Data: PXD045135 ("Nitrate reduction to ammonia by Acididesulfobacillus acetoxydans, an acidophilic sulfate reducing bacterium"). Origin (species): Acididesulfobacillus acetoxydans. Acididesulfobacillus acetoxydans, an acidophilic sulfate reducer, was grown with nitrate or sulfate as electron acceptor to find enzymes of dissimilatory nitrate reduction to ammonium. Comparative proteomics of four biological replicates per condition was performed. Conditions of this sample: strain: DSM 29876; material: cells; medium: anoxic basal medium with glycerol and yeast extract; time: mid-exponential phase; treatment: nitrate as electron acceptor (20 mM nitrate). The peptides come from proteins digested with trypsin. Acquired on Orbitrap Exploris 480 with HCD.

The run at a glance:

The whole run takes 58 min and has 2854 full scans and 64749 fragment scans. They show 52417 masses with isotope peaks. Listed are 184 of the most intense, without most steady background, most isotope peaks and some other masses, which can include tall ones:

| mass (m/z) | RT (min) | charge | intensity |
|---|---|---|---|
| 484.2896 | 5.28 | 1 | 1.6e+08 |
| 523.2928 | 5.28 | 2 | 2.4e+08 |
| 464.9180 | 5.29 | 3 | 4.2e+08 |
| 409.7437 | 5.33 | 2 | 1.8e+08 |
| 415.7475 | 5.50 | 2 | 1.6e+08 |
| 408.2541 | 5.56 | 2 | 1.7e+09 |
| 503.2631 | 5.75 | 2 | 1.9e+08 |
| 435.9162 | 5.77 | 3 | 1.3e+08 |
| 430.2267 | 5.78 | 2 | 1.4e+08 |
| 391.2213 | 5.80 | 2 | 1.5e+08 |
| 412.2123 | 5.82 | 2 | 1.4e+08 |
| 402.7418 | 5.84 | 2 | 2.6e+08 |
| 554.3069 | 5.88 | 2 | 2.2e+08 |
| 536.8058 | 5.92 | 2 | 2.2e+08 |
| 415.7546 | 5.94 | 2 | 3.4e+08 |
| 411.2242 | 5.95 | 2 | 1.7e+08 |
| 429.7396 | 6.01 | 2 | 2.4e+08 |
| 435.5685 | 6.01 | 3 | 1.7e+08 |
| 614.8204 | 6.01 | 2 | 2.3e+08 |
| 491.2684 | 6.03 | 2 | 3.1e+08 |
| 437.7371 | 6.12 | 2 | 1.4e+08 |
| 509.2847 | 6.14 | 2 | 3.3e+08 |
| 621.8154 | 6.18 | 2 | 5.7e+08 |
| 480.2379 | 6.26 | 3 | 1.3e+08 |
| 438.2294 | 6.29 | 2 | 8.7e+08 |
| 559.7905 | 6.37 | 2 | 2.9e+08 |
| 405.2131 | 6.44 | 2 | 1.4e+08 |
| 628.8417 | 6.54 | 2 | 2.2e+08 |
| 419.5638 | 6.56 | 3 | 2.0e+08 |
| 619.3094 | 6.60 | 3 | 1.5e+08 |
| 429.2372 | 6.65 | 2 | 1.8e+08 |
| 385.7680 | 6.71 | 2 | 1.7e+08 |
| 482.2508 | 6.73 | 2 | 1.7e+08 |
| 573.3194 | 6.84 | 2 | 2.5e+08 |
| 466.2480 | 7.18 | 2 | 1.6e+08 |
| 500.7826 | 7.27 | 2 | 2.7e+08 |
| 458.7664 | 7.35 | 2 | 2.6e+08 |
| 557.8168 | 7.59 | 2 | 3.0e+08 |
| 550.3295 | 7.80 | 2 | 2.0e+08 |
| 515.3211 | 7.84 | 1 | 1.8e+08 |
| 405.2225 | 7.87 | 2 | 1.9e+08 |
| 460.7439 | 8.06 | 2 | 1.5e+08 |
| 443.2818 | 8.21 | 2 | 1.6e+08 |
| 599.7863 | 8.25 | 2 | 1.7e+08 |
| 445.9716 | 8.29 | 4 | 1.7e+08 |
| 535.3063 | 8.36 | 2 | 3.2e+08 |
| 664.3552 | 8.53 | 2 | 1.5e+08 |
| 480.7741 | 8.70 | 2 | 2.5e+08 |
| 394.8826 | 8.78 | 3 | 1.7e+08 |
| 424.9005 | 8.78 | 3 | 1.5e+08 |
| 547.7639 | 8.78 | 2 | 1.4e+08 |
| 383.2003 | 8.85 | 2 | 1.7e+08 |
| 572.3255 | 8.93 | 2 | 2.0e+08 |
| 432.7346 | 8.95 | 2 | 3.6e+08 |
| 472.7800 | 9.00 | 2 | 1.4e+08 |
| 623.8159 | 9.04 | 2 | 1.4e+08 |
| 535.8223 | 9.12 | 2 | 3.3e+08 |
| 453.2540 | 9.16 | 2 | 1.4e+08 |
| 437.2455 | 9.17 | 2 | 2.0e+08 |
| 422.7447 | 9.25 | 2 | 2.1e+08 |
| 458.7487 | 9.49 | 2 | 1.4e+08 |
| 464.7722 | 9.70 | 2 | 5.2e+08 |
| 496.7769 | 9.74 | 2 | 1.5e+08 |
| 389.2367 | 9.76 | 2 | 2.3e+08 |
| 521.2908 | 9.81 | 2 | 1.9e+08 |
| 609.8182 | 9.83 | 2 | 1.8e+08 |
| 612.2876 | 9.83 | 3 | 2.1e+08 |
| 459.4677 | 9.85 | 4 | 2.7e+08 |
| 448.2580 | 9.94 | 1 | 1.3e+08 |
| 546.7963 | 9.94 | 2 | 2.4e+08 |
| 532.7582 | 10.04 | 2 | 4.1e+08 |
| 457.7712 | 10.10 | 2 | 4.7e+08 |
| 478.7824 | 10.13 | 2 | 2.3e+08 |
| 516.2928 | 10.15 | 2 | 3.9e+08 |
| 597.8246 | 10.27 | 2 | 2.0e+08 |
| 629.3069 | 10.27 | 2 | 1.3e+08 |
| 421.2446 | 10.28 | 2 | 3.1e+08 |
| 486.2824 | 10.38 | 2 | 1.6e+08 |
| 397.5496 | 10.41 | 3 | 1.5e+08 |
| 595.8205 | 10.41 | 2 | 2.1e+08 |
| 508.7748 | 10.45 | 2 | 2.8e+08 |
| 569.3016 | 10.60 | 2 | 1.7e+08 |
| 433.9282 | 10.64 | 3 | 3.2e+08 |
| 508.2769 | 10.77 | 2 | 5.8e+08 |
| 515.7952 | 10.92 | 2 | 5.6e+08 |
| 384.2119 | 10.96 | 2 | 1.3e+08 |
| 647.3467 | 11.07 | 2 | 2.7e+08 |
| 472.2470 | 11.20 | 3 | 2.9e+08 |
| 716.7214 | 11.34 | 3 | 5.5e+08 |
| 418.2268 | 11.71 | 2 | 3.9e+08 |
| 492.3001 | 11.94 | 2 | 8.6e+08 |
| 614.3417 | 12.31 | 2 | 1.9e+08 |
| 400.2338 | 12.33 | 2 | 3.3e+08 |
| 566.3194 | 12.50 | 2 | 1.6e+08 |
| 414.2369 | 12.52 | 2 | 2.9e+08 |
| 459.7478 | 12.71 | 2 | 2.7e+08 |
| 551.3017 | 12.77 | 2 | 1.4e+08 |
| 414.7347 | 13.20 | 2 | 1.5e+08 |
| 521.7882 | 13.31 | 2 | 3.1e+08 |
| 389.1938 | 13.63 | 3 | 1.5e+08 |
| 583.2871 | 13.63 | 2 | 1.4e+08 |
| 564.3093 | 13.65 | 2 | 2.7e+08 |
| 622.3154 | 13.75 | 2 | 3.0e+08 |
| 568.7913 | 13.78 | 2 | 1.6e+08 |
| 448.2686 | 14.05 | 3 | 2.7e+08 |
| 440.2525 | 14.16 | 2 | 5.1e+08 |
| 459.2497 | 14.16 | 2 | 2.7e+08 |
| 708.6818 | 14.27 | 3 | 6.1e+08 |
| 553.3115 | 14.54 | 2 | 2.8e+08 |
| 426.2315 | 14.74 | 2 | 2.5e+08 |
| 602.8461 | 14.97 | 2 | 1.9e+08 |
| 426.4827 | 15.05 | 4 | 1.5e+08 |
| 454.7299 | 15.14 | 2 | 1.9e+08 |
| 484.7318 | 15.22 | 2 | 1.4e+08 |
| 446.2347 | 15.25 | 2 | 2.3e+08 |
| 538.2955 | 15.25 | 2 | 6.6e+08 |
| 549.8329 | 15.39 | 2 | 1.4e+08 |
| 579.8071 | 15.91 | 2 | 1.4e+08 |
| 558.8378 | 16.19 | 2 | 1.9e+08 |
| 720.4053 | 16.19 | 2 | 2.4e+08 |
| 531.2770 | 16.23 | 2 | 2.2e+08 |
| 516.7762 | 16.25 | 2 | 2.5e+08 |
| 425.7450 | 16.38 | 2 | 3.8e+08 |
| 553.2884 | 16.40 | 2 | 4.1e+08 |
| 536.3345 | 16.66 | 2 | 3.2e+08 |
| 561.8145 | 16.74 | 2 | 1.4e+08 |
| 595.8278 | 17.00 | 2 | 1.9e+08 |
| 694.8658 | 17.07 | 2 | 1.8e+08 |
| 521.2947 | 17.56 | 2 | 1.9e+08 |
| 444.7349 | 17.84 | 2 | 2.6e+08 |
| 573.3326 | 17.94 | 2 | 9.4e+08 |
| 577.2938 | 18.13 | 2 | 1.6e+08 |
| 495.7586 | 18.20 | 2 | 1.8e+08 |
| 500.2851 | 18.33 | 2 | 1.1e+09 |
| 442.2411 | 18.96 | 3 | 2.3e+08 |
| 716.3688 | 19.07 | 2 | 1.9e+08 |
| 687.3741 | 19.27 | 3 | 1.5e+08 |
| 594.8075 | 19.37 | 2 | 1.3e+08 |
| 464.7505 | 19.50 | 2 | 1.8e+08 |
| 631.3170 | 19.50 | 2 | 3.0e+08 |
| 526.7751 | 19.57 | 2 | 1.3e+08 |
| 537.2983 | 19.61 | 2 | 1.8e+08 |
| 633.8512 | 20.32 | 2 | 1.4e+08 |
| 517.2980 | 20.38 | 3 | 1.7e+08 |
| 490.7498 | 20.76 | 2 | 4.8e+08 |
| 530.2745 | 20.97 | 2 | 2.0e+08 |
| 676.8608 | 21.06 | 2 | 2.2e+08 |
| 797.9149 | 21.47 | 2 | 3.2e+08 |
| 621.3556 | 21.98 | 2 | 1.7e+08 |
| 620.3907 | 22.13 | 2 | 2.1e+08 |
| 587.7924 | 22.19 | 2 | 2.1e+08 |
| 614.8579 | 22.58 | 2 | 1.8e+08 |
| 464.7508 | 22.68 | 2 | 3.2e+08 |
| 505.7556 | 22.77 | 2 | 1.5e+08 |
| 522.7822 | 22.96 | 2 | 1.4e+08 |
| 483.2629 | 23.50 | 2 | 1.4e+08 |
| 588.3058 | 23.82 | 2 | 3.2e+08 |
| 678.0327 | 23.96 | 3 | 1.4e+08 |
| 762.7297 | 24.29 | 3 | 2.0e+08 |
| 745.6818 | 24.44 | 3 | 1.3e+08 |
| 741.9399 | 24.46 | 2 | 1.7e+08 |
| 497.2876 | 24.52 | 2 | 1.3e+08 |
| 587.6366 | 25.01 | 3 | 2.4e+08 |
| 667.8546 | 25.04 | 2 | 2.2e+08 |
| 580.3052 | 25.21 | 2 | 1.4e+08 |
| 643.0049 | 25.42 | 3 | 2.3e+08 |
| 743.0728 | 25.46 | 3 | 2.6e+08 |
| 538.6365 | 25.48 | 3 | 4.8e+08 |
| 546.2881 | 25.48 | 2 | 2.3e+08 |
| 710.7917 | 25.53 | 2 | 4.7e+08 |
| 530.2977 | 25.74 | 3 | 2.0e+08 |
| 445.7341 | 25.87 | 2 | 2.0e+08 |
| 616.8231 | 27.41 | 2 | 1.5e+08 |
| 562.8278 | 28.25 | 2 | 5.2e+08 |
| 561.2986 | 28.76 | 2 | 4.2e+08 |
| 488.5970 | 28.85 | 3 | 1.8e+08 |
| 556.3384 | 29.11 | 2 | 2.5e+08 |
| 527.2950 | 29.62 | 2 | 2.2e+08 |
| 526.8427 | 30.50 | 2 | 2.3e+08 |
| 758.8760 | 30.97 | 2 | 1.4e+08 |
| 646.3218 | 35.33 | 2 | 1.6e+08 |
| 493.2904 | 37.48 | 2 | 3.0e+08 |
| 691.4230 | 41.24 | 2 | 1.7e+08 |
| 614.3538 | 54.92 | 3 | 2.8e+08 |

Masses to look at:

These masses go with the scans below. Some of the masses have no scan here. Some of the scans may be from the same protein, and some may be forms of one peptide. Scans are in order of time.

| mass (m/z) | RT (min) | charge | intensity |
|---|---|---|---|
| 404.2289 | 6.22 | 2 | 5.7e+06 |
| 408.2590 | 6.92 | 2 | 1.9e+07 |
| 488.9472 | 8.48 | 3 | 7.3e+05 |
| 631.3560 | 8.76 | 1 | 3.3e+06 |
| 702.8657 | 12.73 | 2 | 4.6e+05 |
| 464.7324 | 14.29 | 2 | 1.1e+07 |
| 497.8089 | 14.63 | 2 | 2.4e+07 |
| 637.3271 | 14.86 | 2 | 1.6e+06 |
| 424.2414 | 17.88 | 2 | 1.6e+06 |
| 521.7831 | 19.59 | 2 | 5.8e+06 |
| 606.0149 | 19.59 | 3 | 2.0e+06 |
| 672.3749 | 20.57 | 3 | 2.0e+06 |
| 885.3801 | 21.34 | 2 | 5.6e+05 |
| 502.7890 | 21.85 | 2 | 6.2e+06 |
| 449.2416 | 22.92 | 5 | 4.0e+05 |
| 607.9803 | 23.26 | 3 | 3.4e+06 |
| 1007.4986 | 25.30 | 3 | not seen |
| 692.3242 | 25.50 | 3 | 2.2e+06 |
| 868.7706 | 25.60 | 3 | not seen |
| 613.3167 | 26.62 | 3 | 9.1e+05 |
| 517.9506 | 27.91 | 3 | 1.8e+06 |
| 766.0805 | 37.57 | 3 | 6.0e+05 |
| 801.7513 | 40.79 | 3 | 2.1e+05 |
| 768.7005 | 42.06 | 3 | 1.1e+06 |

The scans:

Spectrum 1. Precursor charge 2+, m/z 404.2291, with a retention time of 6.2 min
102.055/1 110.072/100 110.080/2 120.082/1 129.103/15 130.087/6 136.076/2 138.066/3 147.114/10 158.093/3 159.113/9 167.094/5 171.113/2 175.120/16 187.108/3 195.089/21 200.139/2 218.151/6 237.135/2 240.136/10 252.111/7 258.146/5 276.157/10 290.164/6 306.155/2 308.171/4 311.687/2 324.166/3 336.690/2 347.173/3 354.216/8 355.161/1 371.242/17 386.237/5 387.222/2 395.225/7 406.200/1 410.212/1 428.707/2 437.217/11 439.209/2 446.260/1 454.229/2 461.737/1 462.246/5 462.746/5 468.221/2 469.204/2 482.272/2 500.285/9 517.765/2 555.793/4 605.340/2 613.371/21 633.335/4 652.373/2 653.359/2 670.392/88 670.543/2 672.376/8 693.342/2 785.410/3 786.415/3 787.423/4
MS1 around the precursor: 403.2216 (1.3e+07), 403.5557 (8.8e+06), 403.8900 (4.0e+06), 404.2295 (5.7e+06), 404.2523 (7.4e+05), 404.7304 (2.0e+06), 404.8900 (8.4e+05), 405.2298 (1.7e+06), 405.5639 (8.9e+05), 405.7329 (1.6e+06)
Leading candidate: HGLEPVR
How sure: 0.99
Annotated peaks: [(110.072, "H immonium"), (670.392, "y6"), (195.089, "b2"), (613.371, "y5"), (371.242, "y3"), (175.120, "y1"), (437.217, "b4"), (500.285, "y4"), (354.216, "y3-17"), (395.225, "precursor-18^2"), (290.164, "b3-18"), (167.094, "a2"), (308.171, "b3"), (633.335, "b6"), (158.093, "y1-17"), (482.272, "y4-18"), (653.359, "y6-17"), (171.113, "internal GL"), (605.340, "a6"), (102.055, "E immonium")]

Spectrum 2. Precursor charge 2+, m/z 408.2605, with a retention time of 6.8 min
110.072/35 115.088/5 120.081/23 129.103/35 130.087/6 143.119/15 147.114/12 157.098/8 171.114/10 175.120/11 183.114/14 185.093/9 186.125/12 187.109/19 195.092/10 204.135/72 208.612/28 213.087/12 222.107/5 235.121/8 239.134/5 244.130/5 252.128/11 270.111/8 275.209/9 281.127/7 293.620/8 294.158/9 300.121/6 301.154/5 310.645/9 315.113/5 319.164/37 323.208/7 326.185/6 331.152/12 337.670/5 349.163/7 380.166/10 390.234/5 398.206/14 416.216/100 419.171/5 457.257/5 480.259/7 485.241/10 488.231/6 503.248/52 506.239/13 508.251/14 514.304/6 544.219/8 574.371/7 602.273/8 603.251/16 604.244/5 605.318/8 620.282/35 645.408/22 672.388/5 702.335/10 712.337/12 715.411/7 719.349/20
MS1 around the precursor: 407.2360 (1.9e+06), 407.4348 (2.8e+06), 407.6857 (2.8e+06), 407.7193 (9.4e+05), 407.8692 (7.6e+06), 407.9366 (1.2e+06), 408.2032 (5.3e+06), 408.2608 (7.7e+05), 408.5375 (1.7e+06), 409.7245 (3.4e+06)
Leading candidate: none found
Part of the spectrum fits: NPHGVDVSPDGK/3 at m/z 407.87, with y1 147.114, y2 204.135, y3 319.164, b3 349.163, y4 416.216, y5 503.248, b6 620.282, b7 719.349

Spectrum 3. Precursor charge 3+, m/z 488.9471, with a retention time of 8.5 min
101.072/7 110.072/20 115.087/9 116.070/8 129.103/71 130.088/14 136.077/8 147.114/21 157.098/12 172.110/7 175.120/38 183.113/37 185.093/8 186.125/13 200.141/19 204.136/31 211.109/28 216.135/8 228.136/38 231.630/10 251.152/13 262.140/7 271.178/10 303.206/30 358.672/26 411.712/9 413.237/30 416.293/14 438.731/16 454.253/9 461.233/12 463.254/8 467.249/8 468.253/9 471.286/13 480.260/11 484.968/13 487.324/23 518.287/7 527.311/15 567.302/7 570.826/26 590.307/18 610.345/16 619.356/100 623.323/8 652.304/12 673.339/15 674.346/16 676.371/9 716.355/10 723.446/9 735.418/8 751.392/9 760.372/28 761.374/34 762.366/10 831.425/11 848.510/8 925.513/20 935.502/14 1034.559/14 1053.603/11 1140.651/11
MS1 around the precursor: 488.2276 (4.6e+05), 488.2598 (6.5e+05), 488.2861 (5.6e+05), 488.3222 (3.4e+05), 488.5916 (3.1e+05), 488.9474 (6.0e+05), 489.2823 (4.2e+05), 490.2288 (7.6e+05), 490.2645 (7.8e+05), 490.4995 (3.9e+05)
Leading candidate: LNPSKSDHVAIVGK
How sure: 0.99
Annotated peaks: [(619.356, "y12^2"), (129.103, "y1-18"), (228.136, "b2"), (204.136, "y2"), (413.237, "y12^3"), (303.206, "y3"), (211.109, "b2-17"), (570.826, "y11^2"), (487.324, "y5"), (147.114, "y1"), (925.513, "y9"), (110.072, "H immonium"), (200.141, "a2"), (610.345, "y12-18^2"), (527.311, "y10^2"), (416.293, "y4"), (130.088, "y1-17"), (186.125, "y2-18"), (652.304, "internal PSKSDH"), (157.098, "internal VG"), (1140.651, "y11"), (1053.603, "y10"), (676.371, "y13^2"), (723.446, "y7"), (454.253, "y9-18^2"), (185.093, "internal PS"), (216.135, "internal SK"), (463.254, "y9^2")]

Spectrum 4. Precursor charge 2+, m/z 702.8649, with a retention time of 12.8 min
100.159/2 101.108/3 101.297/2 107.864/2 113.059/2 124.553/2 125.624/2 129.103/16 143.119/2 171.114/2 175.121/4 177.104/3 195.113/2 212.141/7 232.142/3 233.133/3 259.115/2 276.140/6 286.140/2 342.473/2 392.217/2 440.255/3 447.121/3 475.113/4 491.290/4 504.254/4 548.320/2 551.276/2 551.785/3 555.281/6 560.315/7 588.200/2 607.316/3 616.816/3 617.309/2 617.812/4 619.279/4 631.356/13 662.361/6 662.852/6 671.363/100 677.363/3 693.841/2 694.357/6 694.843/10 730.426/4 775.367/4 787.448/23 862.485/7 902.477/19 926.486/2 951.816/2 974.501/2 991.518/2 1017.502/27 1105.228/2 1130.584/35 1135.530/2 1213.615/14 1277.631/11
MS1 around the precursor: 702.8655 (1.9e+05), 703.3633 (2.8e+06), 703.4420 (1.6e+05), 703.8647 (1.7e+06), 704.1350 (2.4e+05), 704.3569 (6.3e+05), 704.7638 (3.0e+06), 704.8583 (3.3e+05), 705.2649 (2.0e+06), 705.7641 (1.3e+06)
Leading candidate: GLDQEGKEYPIR
How sure: 0.99
Annotated peaks: [(787.448, "y6-18"), (862.485, "y7"), (694.357, "precursor-17^2"), (617.812, "y10^2"), (175.121, "y1"), (551.785, "y9-17^2"), (677.363, "y5"), (101.108, "K immonium"), (991.518, "y8"), (171.114, "b2"), (143.119, "a2"), (548.320, "y4"), (286.140, "b3"), (974.501, "y8-17")]
Likely interfering peptide: KM[+15.9949]IDDGVATNLGR/2 at m/z 703.36, with y2 232.142, b2 276.140, b4 504.254, y5 560.315, b5 619.279, y6 631.356, y7 730.426, b7 775.367, y9 902.477, y10 1017.502, y11 1130.584

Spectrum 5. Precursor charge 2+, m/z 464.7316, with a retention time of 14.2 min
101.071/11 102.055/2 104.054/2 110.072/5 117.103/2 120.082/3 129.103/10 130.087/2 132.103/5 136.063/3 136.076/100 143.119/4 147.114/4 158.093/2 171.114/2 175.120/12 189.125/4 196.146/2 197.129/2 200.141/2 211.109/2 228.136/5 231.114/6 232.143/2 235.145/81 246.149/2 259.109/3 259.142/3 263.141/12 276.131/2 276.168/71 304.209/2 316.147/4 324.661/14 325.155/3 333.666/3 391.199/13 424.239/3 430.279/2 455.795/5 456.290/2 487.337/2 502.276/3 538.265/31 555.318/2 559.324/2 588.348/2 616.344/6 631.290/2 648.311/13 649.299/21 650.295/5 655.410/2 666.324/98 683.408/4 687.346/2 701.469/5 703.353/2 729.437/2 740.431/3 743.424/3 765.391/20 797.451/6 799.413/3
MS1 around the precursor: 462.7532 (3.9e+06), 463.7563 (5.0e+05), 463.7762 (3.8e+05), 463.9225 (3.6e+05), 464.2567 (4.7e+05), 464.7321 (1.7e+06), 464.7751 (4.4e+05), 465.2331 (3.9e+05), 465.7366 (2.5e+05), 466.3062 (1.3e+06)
Leading candidate: YVQFDTR
How sure: 0.99
Annotated peaks: [(136.076, "Y immonium"), (666.324, "y5"), (235.145, "a2"), (276.168, "y2"), (538.265, "b4"), (649.299, "y5-17"), (765.391, "y6"), (324.661, "y5-18^2"), (648.311, "y5-18"), (391.199, "b3"), (175.120, "y1"), (263.141, "b2"), (101.071, "Q immonium"), (228.136, "internal VQ"), (120.082, "F immonium"), (325.155, "y5-17^2"), (259.142, "y2-17"), (333.666, "y5^2"), (200.141, "internal VQ-28"), (158.093, "y1-17")]

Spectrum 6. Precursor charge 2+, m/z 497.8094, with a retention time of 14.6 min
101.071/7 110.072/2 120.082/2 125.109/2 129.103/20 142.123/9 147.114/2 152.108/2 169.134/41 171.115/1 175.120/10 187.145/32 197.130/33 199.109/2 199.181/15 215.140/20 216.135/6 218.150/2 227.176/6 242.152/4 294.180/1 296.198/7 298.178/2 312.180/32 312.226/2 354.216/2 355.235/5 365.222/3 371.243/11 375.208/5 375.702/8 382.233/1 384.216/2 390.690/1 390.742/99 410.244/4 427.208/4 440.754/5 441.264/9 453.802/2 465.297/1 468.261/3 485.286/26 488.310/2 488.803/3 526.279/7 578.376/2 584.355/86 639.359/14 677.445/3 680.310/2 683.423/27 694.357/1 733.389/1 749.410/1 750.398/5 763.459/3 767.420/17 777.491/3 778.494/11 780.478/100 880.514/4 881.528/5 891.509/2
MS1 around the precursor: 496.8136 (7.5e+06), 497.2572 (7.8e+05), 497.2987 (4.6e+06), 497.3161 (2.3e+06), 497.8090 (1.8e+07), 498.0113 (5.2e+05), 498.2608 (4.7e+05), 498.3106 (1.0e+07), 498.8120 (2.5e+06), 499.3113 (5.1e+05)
Leading candidate: ITPVVNPVR
How sure: 0.99
Annotated peaks: [(780.478, "y7"), (390.742, "y7^2"), (584.355, "y5"), (197.130, "b2-18"), (187.145, "a2"), (683.423, "y6"), (485.286, "y4"), (215.140, "b2"), (371.243, "y3"), (175.120, "y1"), (441.264, "y8^2"), (296.198, "internal PVV"), (881.528, "y8"), (410.244, "internal PVVN"), (488.803, "precursor-18^2"), (468.261, "y4-17"), (354.216, "y3-17"), (199.109, "internal TP"), (298.178, "internal TPV"), (171.115, "internal TP-28"), (294.180, "b3-18"), (382.233, "y7-17^2")]

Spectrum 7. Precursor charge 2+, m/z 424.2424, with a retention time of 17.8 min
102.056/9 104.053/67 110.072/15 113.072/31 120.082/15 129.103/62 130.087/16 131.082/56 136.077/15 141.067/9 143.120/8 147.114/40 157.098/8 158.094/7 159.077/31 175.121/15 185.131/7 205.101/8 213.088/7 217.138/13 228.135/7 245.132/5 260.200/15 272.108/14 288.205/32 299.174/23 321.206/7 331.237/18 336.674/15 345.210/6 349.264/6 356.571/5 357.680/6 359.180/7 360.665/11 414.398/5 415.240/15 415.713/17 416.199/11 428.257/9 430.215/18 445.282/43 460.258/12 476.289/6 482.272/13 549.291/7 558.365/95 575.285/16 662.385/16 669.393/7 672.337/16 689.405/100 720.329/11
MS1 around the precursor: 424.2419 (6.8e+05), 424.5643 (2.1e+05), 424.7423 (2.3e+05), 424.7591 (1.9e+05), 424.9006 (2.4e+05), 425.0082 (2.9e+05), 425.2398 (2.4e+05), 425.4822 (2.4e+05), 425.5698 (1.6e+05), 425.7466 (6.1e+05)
Leading candidate: GTMLNALK
How sure: 0.99
Annotated peaks: [(689.405, "y6"), (558.365, "y5"), (104.053, "M immonium"), (129.103, "y1-18"), (131.082, "a2"), (445.282, "y4"), (147.114, "y1"), (159.077, "b2"), (299.174, "internal LNA"), (331.237, "y3"), (430.215, "internal MLNA"), (130.087, "y1-17"), (260.200, "y2"), (415.240, "precursor-18^2"), (272.108, "b3-18"), (217.138, "internal ML-28"), (428.257, "y4-17"), (141.067, "b2-18"), (359.180, "internal MLN"), (228.135, "internal LN"), (185.131, "internal AL"), (345.210, "y6^2"), (245.132, "internal ML")]

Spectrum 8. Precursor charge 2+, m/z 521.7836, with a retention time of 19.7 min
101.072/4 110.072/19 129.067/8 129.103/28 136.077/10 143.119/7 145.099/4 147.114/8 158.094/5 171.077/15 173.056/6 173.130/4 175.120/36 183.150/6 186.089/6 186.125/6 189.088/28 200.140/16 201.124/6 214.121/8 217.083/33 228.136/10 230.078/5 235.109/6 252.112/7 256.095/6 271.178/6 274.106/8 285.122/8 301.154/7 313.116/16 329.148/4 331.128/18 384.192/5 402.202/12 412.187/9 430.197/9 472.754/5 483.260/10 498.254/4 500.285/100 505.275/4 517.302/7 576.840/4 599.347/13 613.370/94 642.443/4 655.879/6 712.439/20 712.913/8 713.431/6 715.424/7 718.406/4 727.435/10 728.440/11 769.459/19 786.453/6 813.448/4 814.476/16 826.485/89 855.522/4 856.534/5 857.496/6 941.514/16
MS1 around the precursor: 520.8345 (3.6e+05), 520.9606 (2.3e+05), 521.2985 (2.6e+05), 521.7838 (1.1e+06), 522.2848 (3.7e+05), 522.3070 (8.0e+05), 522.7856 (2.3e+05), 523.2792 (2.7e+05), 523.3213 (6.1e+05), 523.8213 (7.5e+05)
Leading candidate: TDGGVLPLDR
How sure: 0.99
Annotated peaks: [(500.285, "y4"), (613.370, "y5"), (826.485, "y8"), (175.120, "y1"), (217.083, "b2"), (189.088, "a2"), (712.439, "y6"), (769.459, "y7"), (331.128, "b4"), (313.116, "b4-18"), (941.514, "y9"), (402.202, "a5"), (483.260, "y4-17"), (412.187, "b5-18"), (430.197, "b5"), (274.106, "b3"), (214.121, "internal GGV"), (173.056, "internal DG"), (256.095, "b3-18"), (230.078, "internal DGG"), (158.094, "y1-17"), (329.148, "internal DGGV")]

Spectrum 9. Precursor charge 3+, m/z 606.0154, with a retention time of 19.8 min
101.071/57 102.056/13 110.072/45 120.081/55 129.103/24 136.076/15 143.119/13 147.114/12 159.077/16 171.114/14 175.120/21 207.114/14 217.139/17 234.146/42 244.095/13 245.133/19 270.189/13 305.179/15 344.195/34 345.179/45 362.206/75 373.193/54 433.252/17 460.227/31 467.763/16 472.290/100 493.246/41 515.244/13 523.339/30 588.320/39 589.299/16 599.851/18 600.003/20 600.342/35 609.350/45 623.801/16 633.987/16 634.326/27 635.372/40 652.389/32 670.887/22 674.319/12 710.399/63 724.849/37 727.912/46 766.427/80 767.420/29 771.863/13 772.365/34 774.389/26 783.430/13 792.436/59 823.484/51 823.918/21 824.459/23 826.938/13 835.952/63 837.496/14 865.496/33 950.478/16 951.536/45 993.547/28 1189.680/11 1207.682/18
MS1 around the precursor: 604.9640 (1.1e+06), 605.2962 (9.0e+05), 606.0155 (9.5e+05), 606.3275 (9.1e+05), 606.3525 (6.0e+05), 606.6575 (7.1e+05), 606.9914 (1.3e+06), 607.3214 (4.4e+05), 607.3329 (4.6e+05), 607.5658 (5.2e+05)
Leading candidate: RLPGVENVQLTHPSIR
How sure: 0.99
Annotated peaks: [(472.290, "y4"), (766.427, "b7"), (710.399, "y6"), (101.071, "Q immonium"), (823.484, "y7"), (110.072, "H immonium"), (609.350, "y5"), (951.536, "y8"), (600.342, "precursor-17^3"), (865.496, "b8"), (652.389, "b6"), (523.339, "b5"), (993.547, "b9"), (175.120, "y1"), (1207.682, "b11"), (433.252, "b8^2"), (467.763, "y8-17^2"), (305.179, "y5^2"), (837.496, "a8"), (102.056, "E immonium"), (1189.680, "b11-18")]

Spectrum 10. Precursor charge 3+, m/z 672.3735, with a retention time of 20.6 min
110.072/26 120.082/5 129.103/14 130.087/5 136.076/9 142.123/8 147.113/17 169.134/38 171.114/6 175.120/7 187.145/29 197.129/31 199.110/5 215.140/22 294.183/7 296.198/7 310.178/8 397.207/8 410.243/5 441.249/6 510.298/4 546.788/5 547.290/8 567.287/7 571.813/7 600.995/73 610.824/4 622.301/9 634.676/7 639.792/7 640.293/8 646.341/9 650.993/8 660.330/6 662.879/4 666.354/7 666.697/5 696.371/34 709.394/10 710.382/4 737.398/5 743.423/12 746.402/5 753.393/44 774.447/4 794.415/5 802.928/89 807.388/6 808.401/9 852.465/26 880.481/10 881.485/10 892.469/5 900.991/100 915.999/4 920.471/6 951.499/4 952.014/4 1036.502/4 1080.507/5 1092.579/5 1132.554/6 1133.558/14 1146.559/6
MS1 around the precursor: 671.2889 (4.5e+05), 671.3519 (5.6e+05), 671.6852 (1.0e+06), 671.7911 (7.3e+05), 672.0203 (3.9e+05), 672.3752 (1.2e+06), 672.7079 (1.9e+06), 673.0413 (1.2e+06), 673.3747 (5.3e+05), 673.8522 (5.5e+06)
Against scan 6, the neutral mass is about 1020.49 Da heavier. Shared peaks include scan 6's b2. Moved by the same mass, divided by the ion's charge: scan 6's y7^2 to 900.991 (y18^2 here), y8^2 to 951.499 (y19^2 here).
Leading candidate: ITPVVNPVRGGTDGAALSYK
How sure: 0.99
Annotated peaks: [(900.991, "y18^2"), (802.928, "y16^2"), (600.995, "y18^3"), (753.393, "y15^2"), (696.371, "y14^2"), (197.129, "b2-18"), (187.145, "a2"), (852.465, "y17^2"), (215.140, "b2"), (147.113, "y1"), (129.103, "y1-18"), (709.394, "y7"), (136.076, "Y immonium"), (310.178, "y2"), (397.207, "y3"), (296.198, "internal PVV"), (634.676, "y19^3"), (294.183, "b3-18"), (807.388, "y8-17"), (410.243, "internal PVVN"), (130.087, "y1-17"), (666.697, "precursor-17^3"), (892.469, "y18-17^2"), (794.415, "y16-17^2"), (199.110, "y3^2"), (510.298, "y4"), (951.499, "y19^2")]
Likely interfering peptide: GRVPVYAHPDLFAGHYGR/3 at m/z 671.35, with y1 175.120, y6 660.330, b7 743.423, b8 880.481, y10 1132.554

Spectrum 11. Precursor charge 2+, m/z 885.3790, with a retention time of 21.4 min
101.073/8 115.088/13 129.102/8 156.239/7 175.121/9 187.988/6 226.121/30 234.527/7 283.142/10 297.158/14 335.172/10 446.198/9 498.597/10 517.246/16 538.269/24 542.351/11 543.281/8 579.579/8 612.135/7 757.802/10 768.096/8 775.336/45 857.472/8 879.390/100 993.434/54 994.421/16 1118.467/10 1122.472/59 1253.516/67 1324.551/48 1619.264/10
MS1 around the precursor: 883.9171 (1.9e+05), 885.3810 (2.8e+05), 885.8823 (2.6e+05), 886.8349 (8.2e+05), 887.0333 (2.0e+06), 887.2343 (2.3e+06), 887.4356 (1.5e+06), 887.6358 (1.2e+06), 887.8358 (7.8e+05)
Leading candidate: YGPQAMENPEDYEAR
How sure: 0.99
Annotated peaks: [(879.390, "y7"), (1253.516, "y10"), (1122.472, "y9"), (993.434, "y8"), (1324.551, "y11"), (775.336, "y13^2"), (226.121, "internal PQ"), (538.269, "y4"), (517.246, "b5"), (297.158, "internal PQA"), (283.142, "internal GPQ"), (175.121, "y1"), (446.198, "b4"), (101.073, "Q immonium")]

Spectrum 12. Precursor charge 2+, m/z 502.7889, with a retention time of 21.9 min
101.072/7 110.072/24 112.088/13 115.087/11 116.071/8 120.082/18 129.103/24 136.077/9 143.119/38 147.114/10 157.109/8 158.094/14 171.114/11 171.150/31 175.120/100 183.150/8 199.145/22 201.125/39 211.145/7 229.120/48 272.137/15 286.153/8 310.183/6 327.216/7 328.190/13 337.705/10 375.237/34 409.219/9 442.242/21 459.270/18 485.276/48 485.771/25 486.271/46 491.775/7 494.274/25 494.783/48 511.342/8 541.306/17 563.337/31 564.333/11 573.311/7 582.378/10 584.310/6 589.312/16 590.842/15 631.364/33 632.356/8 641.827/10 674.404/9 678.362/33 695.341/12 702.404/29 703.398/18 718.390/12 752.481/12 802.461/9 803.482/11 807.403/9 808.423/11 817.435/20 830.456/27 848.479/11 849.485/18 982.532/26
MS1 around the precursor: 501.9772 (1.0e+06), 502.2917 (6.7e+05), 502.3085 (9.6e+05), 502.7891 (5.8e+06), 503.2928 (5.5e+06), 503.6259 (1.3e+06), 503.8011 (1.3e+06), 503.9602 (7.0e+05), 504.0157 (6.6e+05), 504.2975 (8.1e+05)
Leading candidate: GLRDFLQR
How sure: 0.99
Annotated peaks: [(175.120, "y1"), (143.119, "a2"), (678.362, "y5"), (563.337, "y4"), (702.404, "b6"), (830.456, "b7"), (494.274, "precursor-17^2"), (442.242, "b4"), (817.435, "y6-17"), (120.082, "F immonium"), (589.312, "b5"), (158.094, "y1-17"), (112.088, "R-17 immonium"), (171.114, "b2"), (409.219, "y6-17^2"), (674.404, "a6"), (802.461, "a7"), (157.109, "y1-18"), (286.153, "y2-17"), (327.216, "b3"), (101.072, "Q immonium")]
Likely interfering peptide: VEVVVDDGIAHVKK/3 at m/z 503.29, with y1 147.114, b2 229.120, b3 328.190, y4 511.342, y5 582.378, y7 752.481, y9 982.532

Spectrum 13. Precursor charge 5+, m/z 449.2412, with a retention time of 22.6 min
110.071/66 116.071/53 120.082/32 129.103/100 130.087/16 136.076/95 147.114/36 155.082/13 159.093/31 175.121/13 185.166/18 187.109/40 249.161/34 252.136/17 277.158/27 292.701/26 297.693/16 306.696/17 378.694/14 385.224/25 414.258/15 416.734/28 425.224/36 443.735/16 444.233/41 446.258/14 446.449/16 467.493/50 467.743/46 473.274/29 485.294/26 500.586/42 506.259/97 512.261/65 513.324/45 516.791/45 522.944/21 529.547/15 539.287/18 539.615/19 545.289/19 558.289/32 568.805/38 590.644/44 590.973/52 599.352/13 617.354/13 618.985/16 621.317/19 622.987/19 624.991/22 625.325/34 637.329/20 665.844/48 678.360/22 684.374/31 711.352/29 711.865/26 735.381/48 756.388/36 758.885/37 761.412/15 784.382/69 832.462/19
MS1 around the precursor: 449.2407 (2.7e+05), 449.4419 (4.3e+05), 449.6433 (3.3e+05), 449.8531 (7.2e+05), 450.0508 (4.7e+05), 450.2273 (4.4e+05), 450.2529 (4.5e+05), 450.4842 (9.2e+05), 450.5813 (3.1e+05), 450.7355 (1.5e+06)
Leading candidate: LYVPPGVWGHLHQRPEGGSR
How sure: 0.99
Annotated peaks: [(506.259, "y13^3"), (136.076, "Y immonium"), (110.071, "H immonium"), (512.261, "y9^2"), (590.973, "y16^3 13C"), (665.844, "y12^2"), (590.644, "y16^3"), (444.233, "y12^3"), (568.805, "y10^2"), (758.885, "y13^2"), (425.224, "y11^3"), (249.161, "a2"), (558.289, "y15^3"), (159.093, "W immonium"), (473.274, "b4"), (277.158, "b2"), (637.329, "y11^2"), (622.987, "y17^3"), (539.287, "y14^3"), (252.136, "internal PPG"), (443.735, "y8^2"), (175.121, "y1")]

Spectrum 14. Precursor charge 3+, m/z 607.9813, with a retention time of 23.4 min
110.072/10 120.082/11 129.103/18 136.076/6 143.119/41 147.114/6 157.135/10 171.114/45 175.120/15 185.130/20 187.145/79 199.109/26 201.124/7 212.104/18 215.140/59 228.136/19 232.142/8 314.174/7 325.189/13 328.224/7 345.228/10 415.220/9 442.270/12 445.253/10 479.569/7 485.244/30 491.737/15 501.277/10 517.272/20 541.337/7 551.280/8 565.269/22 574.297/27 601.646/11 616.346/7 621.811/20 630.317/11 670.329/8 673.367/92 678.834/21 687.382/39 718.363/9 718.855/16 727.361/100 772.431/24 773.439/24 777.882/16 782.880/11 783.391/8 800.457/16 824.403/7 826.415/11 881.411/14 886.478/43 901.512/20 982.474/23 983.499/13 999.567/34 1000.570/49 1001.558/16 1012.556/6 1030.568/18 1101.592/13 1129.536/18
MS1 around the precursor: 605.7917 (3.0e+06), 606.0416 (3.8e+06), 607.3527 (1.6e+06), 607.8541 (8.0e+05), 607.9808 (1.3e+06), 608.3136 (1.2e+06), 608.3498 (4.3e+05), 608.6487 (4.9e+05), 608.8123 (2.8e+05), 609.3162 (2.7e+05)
Leading candidate: GLPTPNLFTGGHNFHGR
How sure: 0.99
Annotated peaks: [(727.361, "b14^2"), (171.114, "b2"), (143.119, "a2"), (982.474, "y9"), (565.269, "y10^2"), (678.834, "y12^2"), (621.811, "y11^2"), (1129.536, "y10"), (777.882, "y14^2"), (718.855, "b14-17^2"), (175.120, "y1"), (491.737, "y9^2"), (881.411, "y8"), (325.189, "internal PNL"), (630.317, "y5"), (826.415, "y15^2"), (120.082, "F immonium"), (110.072, "H immonium"), (718.363, "b14-18^2"), (551.280, "y15^3"), (670.329, "y12-17^2"), (232.142, "y2"), (824.403, "y7")]
Likely interfering peptide: TIINVGVGDAVR/2 at m/z 607.35, with b2 215.140, b3 328.224, y3 345.228, b4 442.270, y5 517.272, b5 541.337, y6 616.346, y7 673.367, y8 772.431, y9 886.478, y10 999.567

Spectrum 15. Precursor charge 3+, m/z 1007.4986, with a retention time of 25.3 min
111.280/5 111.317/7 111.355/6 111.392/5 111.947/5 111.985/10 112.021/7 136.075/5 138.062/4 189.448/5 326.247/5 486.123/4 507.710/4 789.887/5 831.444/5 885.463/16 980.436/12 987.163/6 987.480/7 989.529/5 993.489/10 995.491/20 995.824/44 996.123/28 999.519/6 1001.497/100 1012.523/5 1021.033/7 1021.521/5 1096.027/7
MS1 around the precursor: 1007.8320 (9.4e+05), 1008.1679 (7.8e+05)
Leading candidate: MERYWVDRDGLRPLTGEDSLPTGNSR
How sure: 0.60
Annotated peaks: [(1001.497, "precursor-18^3"), (885.463, "y17^2"), (980.436, "b7"), (1021.033, "y19^2"), (1012.523, "y19-17^2"), (831.444, "y8"), (136.075, "Y immonium")]

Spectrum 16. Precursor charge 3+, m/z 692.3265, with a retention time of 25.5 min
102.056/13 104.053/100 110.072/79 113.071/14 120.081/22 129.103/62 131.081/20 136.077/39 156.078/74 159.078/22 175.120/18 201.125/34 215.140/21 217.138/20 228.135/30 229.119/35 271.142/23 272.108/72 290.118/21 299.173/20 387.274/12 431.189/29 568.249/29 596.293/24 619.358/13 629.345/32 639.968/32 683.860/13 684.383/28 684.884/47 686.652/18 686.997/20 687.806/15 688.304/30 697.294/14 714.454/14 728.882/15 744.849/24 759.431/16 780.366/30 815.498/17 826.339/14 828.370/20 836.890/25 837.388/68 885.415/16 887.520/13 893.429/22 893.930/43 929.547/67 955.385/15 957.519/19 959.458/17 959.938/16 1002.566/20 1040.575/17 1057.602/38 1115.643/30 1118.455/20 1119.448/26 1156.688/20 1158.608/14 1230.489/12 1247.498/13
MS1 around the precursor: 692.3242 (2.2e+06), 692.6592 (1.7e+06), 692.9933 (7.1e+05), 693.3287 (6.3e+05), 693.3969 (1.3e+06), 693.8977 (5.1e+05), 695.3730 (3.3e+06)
Leading candidate: GTMLNALKQYEEEHSSTH
How sure: 0.99
Annotated peaks: [(104.053, "M immonium"), (110.072, "H immonium"), (156.078, "y1"), (272.108, "b3-18"), (893.930, "y15^2 13C"), (136.077, "Y immonium"), (431.189, "y4"), (568.249, "y5"), (836.890, "y14^2"), (159.078, "b2"), (893.429, "y15^2"), (290.118, "b3"), (299.173, "internal LNA"), (828.370, "y14-17^2"), (1118.455, "y9"), (131.081, "a2"), (957.519, "b9"), (686.652, "precursor-17^3"), (955.385, "y8"), (687.806, "y11^2"), (697.294, "y6"), (826.339, "y7"), (102.056, "E immonium")]
Likely interfering peptide: EVVQNTDLVVLR/2 at m/z 692.90, with y1 175.120, b2 229.119, y3 387.274, y6 714.454, y7 815.498, y8 929.547, y9 1057.602

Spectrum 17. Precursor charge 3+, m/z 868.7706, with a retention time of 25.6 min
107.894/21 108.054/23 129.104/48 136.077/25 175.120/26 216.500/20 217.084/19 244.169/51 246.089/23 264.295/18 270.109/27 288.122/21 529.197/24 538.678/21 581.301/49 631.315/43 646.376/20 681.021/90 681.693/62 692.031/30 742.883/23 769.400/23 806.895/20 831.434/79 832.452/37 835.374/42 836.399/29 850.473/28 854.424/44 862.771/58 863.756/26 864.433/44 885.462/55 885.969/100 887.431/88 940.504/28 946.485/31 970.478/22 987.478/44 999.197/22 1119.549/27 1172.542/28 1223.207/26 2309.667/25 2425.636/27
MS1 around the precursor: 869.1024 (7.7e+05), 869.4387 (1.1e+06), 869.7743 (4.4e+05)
Leading candidate: YWVDRDGLRPLTGEDSLPTGNSR
How sure: 0.60
Annotated peaks: [(885.969, "y17^2 13C"), (887.431, "b15^2"), (831.434, "y8"), (862.771, "precursor-18^3"), (885.462, "y17^2"), (581.301, "b9^2"), (631.315, "y6"), (835.374, "b6"), (1119.549, "y21-17^2"), (175.120, "y1"), (136.077, "Y immonium")]

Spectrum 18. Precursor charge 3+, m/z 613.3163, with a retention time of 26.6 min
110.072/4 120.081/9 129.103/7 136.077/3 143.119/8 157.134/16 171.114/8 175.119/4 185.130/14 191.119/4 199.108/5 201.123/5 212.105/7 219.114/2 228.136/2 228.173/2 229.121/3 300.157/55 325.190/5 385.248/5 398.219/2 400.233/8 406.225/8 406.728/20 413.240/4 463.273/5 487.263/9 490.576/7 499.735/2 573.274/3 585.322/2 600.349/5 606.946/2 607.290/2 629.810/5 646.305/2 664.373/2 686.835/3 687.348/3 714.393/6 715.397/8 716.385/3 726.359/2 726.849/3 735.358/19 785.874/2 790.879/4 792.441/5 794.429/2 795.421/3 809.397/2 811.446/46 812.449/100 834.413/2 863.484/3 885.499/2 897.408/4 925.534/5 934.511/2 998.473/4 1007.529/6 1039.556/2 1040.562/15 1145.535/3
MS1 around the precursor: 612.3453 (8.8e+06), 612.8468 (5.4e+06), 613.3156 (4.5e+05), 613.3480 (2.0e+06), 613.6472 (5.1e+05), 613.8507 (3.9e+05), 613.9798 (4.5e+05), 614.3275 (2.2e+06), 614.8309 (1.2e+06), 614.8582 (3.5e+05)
Leading candidate: GLPTPNLFTGGHNFH[+15.9949]GR
How sure: 0.35
Annotated peaks: [(735.358, "y13^2"), (120.081, "F immonium"), (143.119, "a2"), (171.114, "b2"), (629.810, "y11^2"), (897.408, "y8"), (110.072, "H immonium"), (175.119, "y1"), (998.473, "y9"), (1145.535, "y10"), (686.835, "y12^2"), (573.274, "y10^2"), (726.849, "y13-17^2"), (499.735, "y9^2"), (834.413, "y15^2"), (785.874, "y14^2"), (726.359, "y13-18^2"), (646.305, "y5")]

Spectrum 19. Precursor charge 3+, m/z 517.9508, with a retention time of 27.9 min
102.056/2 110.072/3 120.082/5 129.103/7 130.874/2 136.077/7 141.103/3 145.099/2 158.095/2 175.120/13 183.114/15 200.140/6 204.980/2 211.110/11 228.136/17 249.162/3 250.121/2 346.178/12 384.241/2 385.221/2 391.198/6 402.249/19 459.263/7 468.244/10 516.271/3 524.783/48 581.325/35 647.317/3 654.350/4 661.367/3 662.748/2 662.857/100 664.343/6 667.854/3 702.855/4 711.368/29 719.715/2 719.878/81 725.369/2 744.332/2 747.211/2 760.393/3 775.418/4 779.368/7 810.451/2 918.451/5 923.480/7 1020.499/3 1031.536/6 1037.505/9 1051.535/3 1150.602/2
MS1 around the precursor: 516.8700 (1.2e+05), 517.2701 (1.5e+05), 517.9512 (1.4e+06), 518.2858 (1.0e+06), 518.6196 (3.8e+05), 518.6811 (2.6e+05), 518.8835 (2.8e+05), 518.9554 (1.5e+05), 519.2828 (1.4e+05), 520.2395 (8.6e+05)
Leading candidate: LNYLIRDFDQVR
How sure: 0.99
Annotated peaks: [(662.857, "y10^2"), (719.878, "y11^2"), (524.783, "y8^2"), (581.325, "y9^2"), (711.368, "y11-17^2"), (402.249, "y3"), (228.136, "b2"), (175.120, "y1"), (211.110, "b2-17"), (468.244, "y7^2"), (136.077, "Y immonium"), (779.368, "y6"), (391.198, "b3"), (1031.536, "y8-17"), (200.140, "a2"), (664.343, "y5"), (120.082, "F immonium"), (918.451, "y7-17"), (654.350, "y10-17^2"), (516.271, "y8-17^2"), (647.317, "y5-17"), (1150.602, "b9"), (158.095, "y1-17"), (384.241, "y3-18"), (385.221, "y3-17")]

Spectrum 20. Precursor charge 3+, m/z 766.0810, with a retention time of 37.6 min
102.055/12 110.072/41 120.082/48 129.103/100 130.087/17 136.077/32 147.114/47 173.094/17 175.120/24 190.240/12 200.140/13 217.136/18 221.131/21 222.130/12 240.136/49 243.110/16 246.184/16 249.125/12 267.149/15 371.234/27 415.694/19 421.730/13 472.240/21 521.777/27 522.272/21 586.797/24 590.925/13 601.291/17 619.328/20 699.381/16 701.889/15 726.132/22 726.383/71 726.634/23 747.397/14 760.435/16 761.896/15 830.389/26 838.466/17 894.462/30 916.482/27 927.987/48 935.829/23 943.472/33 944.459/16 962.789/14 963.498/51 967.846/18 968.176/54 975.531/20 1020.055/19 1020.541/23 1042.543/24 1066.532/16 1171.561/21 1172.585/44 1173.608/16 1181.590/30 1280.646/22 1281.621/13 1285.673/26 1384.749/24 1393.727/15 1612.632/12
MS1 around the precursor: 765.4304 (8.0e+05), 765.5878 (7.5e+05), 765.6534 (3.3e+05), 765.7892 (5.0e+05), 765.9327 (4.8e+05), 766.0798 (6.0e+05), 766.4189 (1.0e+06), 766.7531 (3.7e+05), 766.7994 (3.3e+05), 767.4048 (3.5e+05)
Leading candidate: EKIAPVQHIVDTAFQAMQAAK
How sure: 0.90
Annotated peaks: [(129.103, "y1-18"), (963.498, "y18^2"), (240.136, "b2-18"), (927.987, "y17^2"), (120.082, "F immonium"), (147.114, "y1"), (110.072, "H immonium"), (1181.590, "y11"), (894.462, "y8"), (371.234, "b3"), (1384.749, "b13-18"), (1280.646, "y12"), (619.328, "y6"), (1020.055, "y19^2"), (130.087, "y1-17"), (1066.532, "y10"), (701.889, "b13^2"), (1393.727, "y13"), (747.397, "y7"), (200.140, "y2-18"), (102.055, "a1")]

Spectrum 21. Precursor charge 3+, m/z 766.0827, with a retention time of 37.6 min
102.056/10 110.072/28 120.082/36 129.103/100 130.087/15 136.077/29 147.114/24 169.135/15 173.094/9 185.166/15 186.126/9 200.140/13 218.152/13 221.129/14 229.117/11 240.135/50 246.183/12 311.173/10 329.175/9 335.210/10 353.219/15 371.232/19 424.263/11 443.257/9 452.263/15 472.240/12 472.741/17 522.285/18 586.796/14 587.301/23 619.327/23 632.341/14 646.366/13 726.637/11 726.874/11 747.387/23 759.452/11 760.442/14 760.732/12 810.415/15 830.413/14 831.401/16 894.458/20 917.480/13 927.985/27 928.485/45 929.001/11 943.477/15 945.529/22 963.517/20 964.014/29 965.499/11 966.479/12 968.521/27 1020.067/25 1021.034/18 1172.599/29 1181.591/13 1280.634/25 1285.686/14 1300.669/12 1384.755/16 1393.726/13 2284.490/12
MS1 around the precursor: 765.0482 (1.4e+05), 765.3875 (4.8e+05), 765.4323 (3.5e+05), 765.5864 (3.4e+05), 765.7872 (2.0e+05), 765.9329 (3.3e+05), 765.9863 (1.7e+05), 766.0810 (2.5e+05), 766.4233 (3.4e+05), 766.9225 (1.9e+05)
The same precursor as scan 20 and at about the same time. The peaks in common include scan 20's y1, y6, y7, y8, y12, y13, y17^2 and y18^2.
Leading candidate: EKIAPVQHIVDTAFQAMQAAK
How sure: 0.99
Annotated peaks: [(129.103, "y1-18"), (240.135, "b2-18"), (928.485, "y17^2 13C"), (120.082, "F immonium"), (964.014, "y18^2 13C"), (110.072, "H immonium"), (927.985, "y17^2"), (1280.634, "y12"), (147.114, "y1"), (619.327, "y6"), (747.387, "y7"), (963.517, "y18^2"), (894.458, "y8"), (371.232, "b3"), (1384.755, "b13-18"), (452.263, "b8^2"), (130.087, "y1-17"), (353.219, "b3-18"), (200.140, "y2-18"), (218.152, "y2"), (1393.726, "y13"), (965.499, "y9"), (424.263, "b4-18"), (102.056, "a1"), (443.257, "b8-18^2")]

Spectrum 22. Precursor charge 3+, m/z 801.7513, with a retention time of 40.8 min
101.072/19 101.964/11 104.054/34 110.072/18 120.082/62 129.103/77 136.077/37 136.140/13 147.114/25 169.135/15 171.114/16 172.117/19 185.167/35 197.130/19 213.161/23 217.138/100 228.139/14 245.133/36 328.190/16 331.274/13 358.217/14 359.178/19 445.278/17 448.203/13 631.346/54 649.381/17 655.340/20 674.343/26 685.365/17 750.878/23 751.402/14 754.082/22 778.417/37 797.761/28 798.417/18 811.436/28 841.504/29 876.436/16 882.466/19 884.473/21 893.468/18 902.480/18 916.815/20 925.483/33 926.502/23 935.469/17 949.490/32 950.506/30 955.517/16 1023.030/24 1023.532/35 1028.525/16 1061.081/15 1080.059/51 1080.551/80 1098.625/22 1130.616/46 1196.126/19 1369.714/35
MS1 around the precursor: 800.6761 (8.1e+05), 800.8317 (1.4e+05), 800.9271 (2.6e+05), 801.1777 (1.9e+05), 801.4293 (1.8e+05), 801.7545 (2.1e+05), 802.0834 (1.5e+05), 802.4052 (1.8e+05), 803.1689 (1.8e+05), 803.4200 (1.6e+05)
Leading candidate: MLNFNYRIPTEVFFGEGQLK
How sure: 0.90
Annotated peaks: [(217.138, "a2"), (129.103, "y1-18"), (120.082, "F immonium"), (631.346, "y6"), (1080.059, "y18^2"), (136.077, "Y immonium"), (778.417, "y7"), (245.133, "b2"), (1023.532, "y17^2 13C"), (104.054, "M immonium"), (925.483, "y8"), (949.490, "y16^2"), (147.114, "y1"), (1023.030, "y17^2"), (359.178, "b3"), (101.072, "Q immonium"), (445.278, "y4")]

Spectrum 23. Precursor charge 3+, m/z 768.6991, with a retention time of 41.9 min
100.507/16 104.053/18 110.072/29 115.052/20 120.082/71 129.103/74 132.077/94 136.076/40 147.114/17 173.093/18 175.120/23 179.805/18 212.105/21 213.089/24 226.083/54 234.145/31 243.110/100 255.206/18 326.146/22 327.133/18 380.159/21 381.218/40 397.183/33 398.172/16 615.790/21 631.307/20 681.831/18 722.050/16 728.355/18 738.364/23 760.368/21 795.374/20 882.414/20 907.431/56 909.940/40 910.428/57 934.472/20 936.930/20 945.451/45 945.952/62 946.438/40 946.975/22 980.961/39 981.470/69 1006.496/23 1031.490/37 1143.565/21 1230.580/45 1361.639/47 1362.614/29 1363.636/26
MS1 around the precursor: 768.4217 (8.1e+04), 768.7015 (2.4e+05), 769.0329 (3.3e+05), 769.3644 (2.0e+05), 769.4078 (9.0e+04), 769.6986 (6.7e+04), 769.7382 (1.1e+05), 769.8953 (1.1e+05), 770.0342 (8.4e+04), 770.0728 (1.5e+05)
Leading candidate: NQTAAGTADIMSHVFESYFSK
How sure: 0.99
Annotated peaks: [(243.110, "b2"), (129.103, "y1-18"), (120.082, "F immonium"), (981.470, "y18^2 13C"), (945.952, "y17^2 13C"), (907.431, "y7"), (226.083, "b2-17"), (1361.639, "y11"), (1230.580, "y10"), (945.451, "y17^2"), (909.940, "y16^2"), (381.218, "y3"), (136.076, "Y immonium"), (980.961, "y18^2"), (1031.490, "y19^2"), (397.183, "b4-18"), (234.145, "y2"), (110.072, "H immonium"), (1006.496, "y8"), (326.146, "b3-18"), (615.790, "y10^2"), (760.368, "y6"), (1143.565, "y9"), (631.307, "y5"), (795.374, "y13^2"), (936.930, "y17-17^2"), (173.093, "internal TA"), (327.133, "b3-17"), (104.053, "M immonium"), (147.114, "y1"), (398.172, "b4-17")]

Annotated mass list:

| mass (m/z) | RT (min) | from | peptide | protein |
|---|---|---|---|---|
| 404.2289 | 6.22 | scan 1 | HGLEPVR | Isoaspartyl dipeptidase (A0A8S0WFW3) |
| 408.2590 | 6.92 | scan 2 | no label | - |
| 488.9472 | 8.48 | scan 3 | LNPSKSDHVAIVGK | Hydantoinase/oxoprolinase (A0A8S0VXI1) |
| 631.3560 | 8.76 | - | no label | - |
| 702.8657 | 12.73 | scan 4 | GLDQEGKEYPIR | CorA-like Mg2+ transporter protein (A0A8S0W3W7) |
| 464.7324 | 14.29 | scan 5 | YVQFDTR | pepT |
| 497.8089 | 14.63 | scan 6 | ITPVVNPVR | pepT |
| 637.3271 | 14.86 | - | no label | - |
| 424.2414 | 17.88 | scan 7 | GTMLNALK | Bacterial regulatory proteins, tetR family (A0A8S0XYY8) |
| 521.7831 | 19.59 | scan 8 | TDGGVLPLDR | Hydantoinase/oxoprolinase (A0A8S0VXI1) |
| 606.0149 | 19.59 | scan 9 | RLPGVENVQLTHPSIR | 4Fe-4S ferredoxin-type, iron-sulphur binding domain protein (A0A8S0WQF6) |
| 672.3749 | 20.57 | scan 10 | ITPVVNPVRGGTDGAALSYK | pepT |
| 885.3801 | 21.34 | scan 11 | YGPQAMENPEDYEAR | Alcohol dehydrogenase, iron-type, conserved site (A0A8S0W1X7) |
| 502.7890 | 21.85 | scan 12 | GLRDFLQR | Hydantoinase/oxoprolinase (A0A8S0VXI1) |
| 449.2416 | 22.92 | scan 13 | LYVPPGVWGHLHQRPEGGSR | Hydantoinase/oxoprolinase (A0A8S0VXI1) |
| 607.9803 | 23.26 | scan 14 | GLPTPNLFTGGHNFHGR | pepT |
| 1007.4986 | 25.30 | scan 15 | MERYWVDRDGLRPLTGEDSLPTGNSR (uncertain) | CorA-like Mg2+ transporter protein (A0A8S0W3W7), if the peptide is right |
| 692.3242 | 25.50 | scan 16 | GTMLNALKQYEEEHSSTH | Bacterial regulatory proteins, tetR family (A0A8S0XYY8) |
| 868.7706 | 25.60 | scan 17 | YWVDRDGLRPLTGEDSLPTGNSR (uncertain) | CorA-like Mg2+ transporter protein (A0A8S0W3W7), if the peptide is right |
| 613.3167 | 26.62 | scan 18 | GLPTPNLFTGGHNFH[+15.9949]GR (only a guess) | pepT, if the peptide is right |
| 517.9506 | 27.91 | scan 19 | LNYLIRDFDQVR | pepT |
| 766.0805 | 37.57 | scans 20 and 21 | EKIAPVQHIVDTAFQAMQAAK | pepT |
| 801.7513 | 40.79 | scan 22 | MLNFNYRIPTEVFFGEGQLK | Alcohol dehydrogenase, iron-type, conserved site (A0A8S0W1X7) |
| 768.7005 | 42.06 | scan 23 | NQTAAGTADIMSHVFESYFSK | Alcohol dehydrogenase, iron-type, conserved site (A0A8S0W1X7) |

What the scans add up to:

- Scans 3, 8, 12 and 13: 4 peptides of Hydantoinase/oxoprolinase (DEACI_2604, A0A8S0VXI1). These scans cover residues 130-143, 221-230, 429-436 and 544-563 of its 567 residues.
- Scans 5, 6, 10, 14, 19, 20 and 21: 6 peptides of Peptidase T (pepT, A0A8S0WWP2). These scans cover residues 11-17, 277-288 and 325-382 of its 409 residues. Scan 18 may belong here too.
- Scans 7 and 16: 2 peptides of Bacterial regulatory proteins, tetR family (DEACI_2924, A0A8S0XYY8). These scans cover residues 178-195 of its 195 residues.
- Scans 11, 22 and 23: 3 peptides of Alcohol dehydrogenase, iron-type, conserved site (DEACI_0748, A0A8S0W1X7). These scans cover residues 1-20, 186-206 and 227-241 of its 387 residues.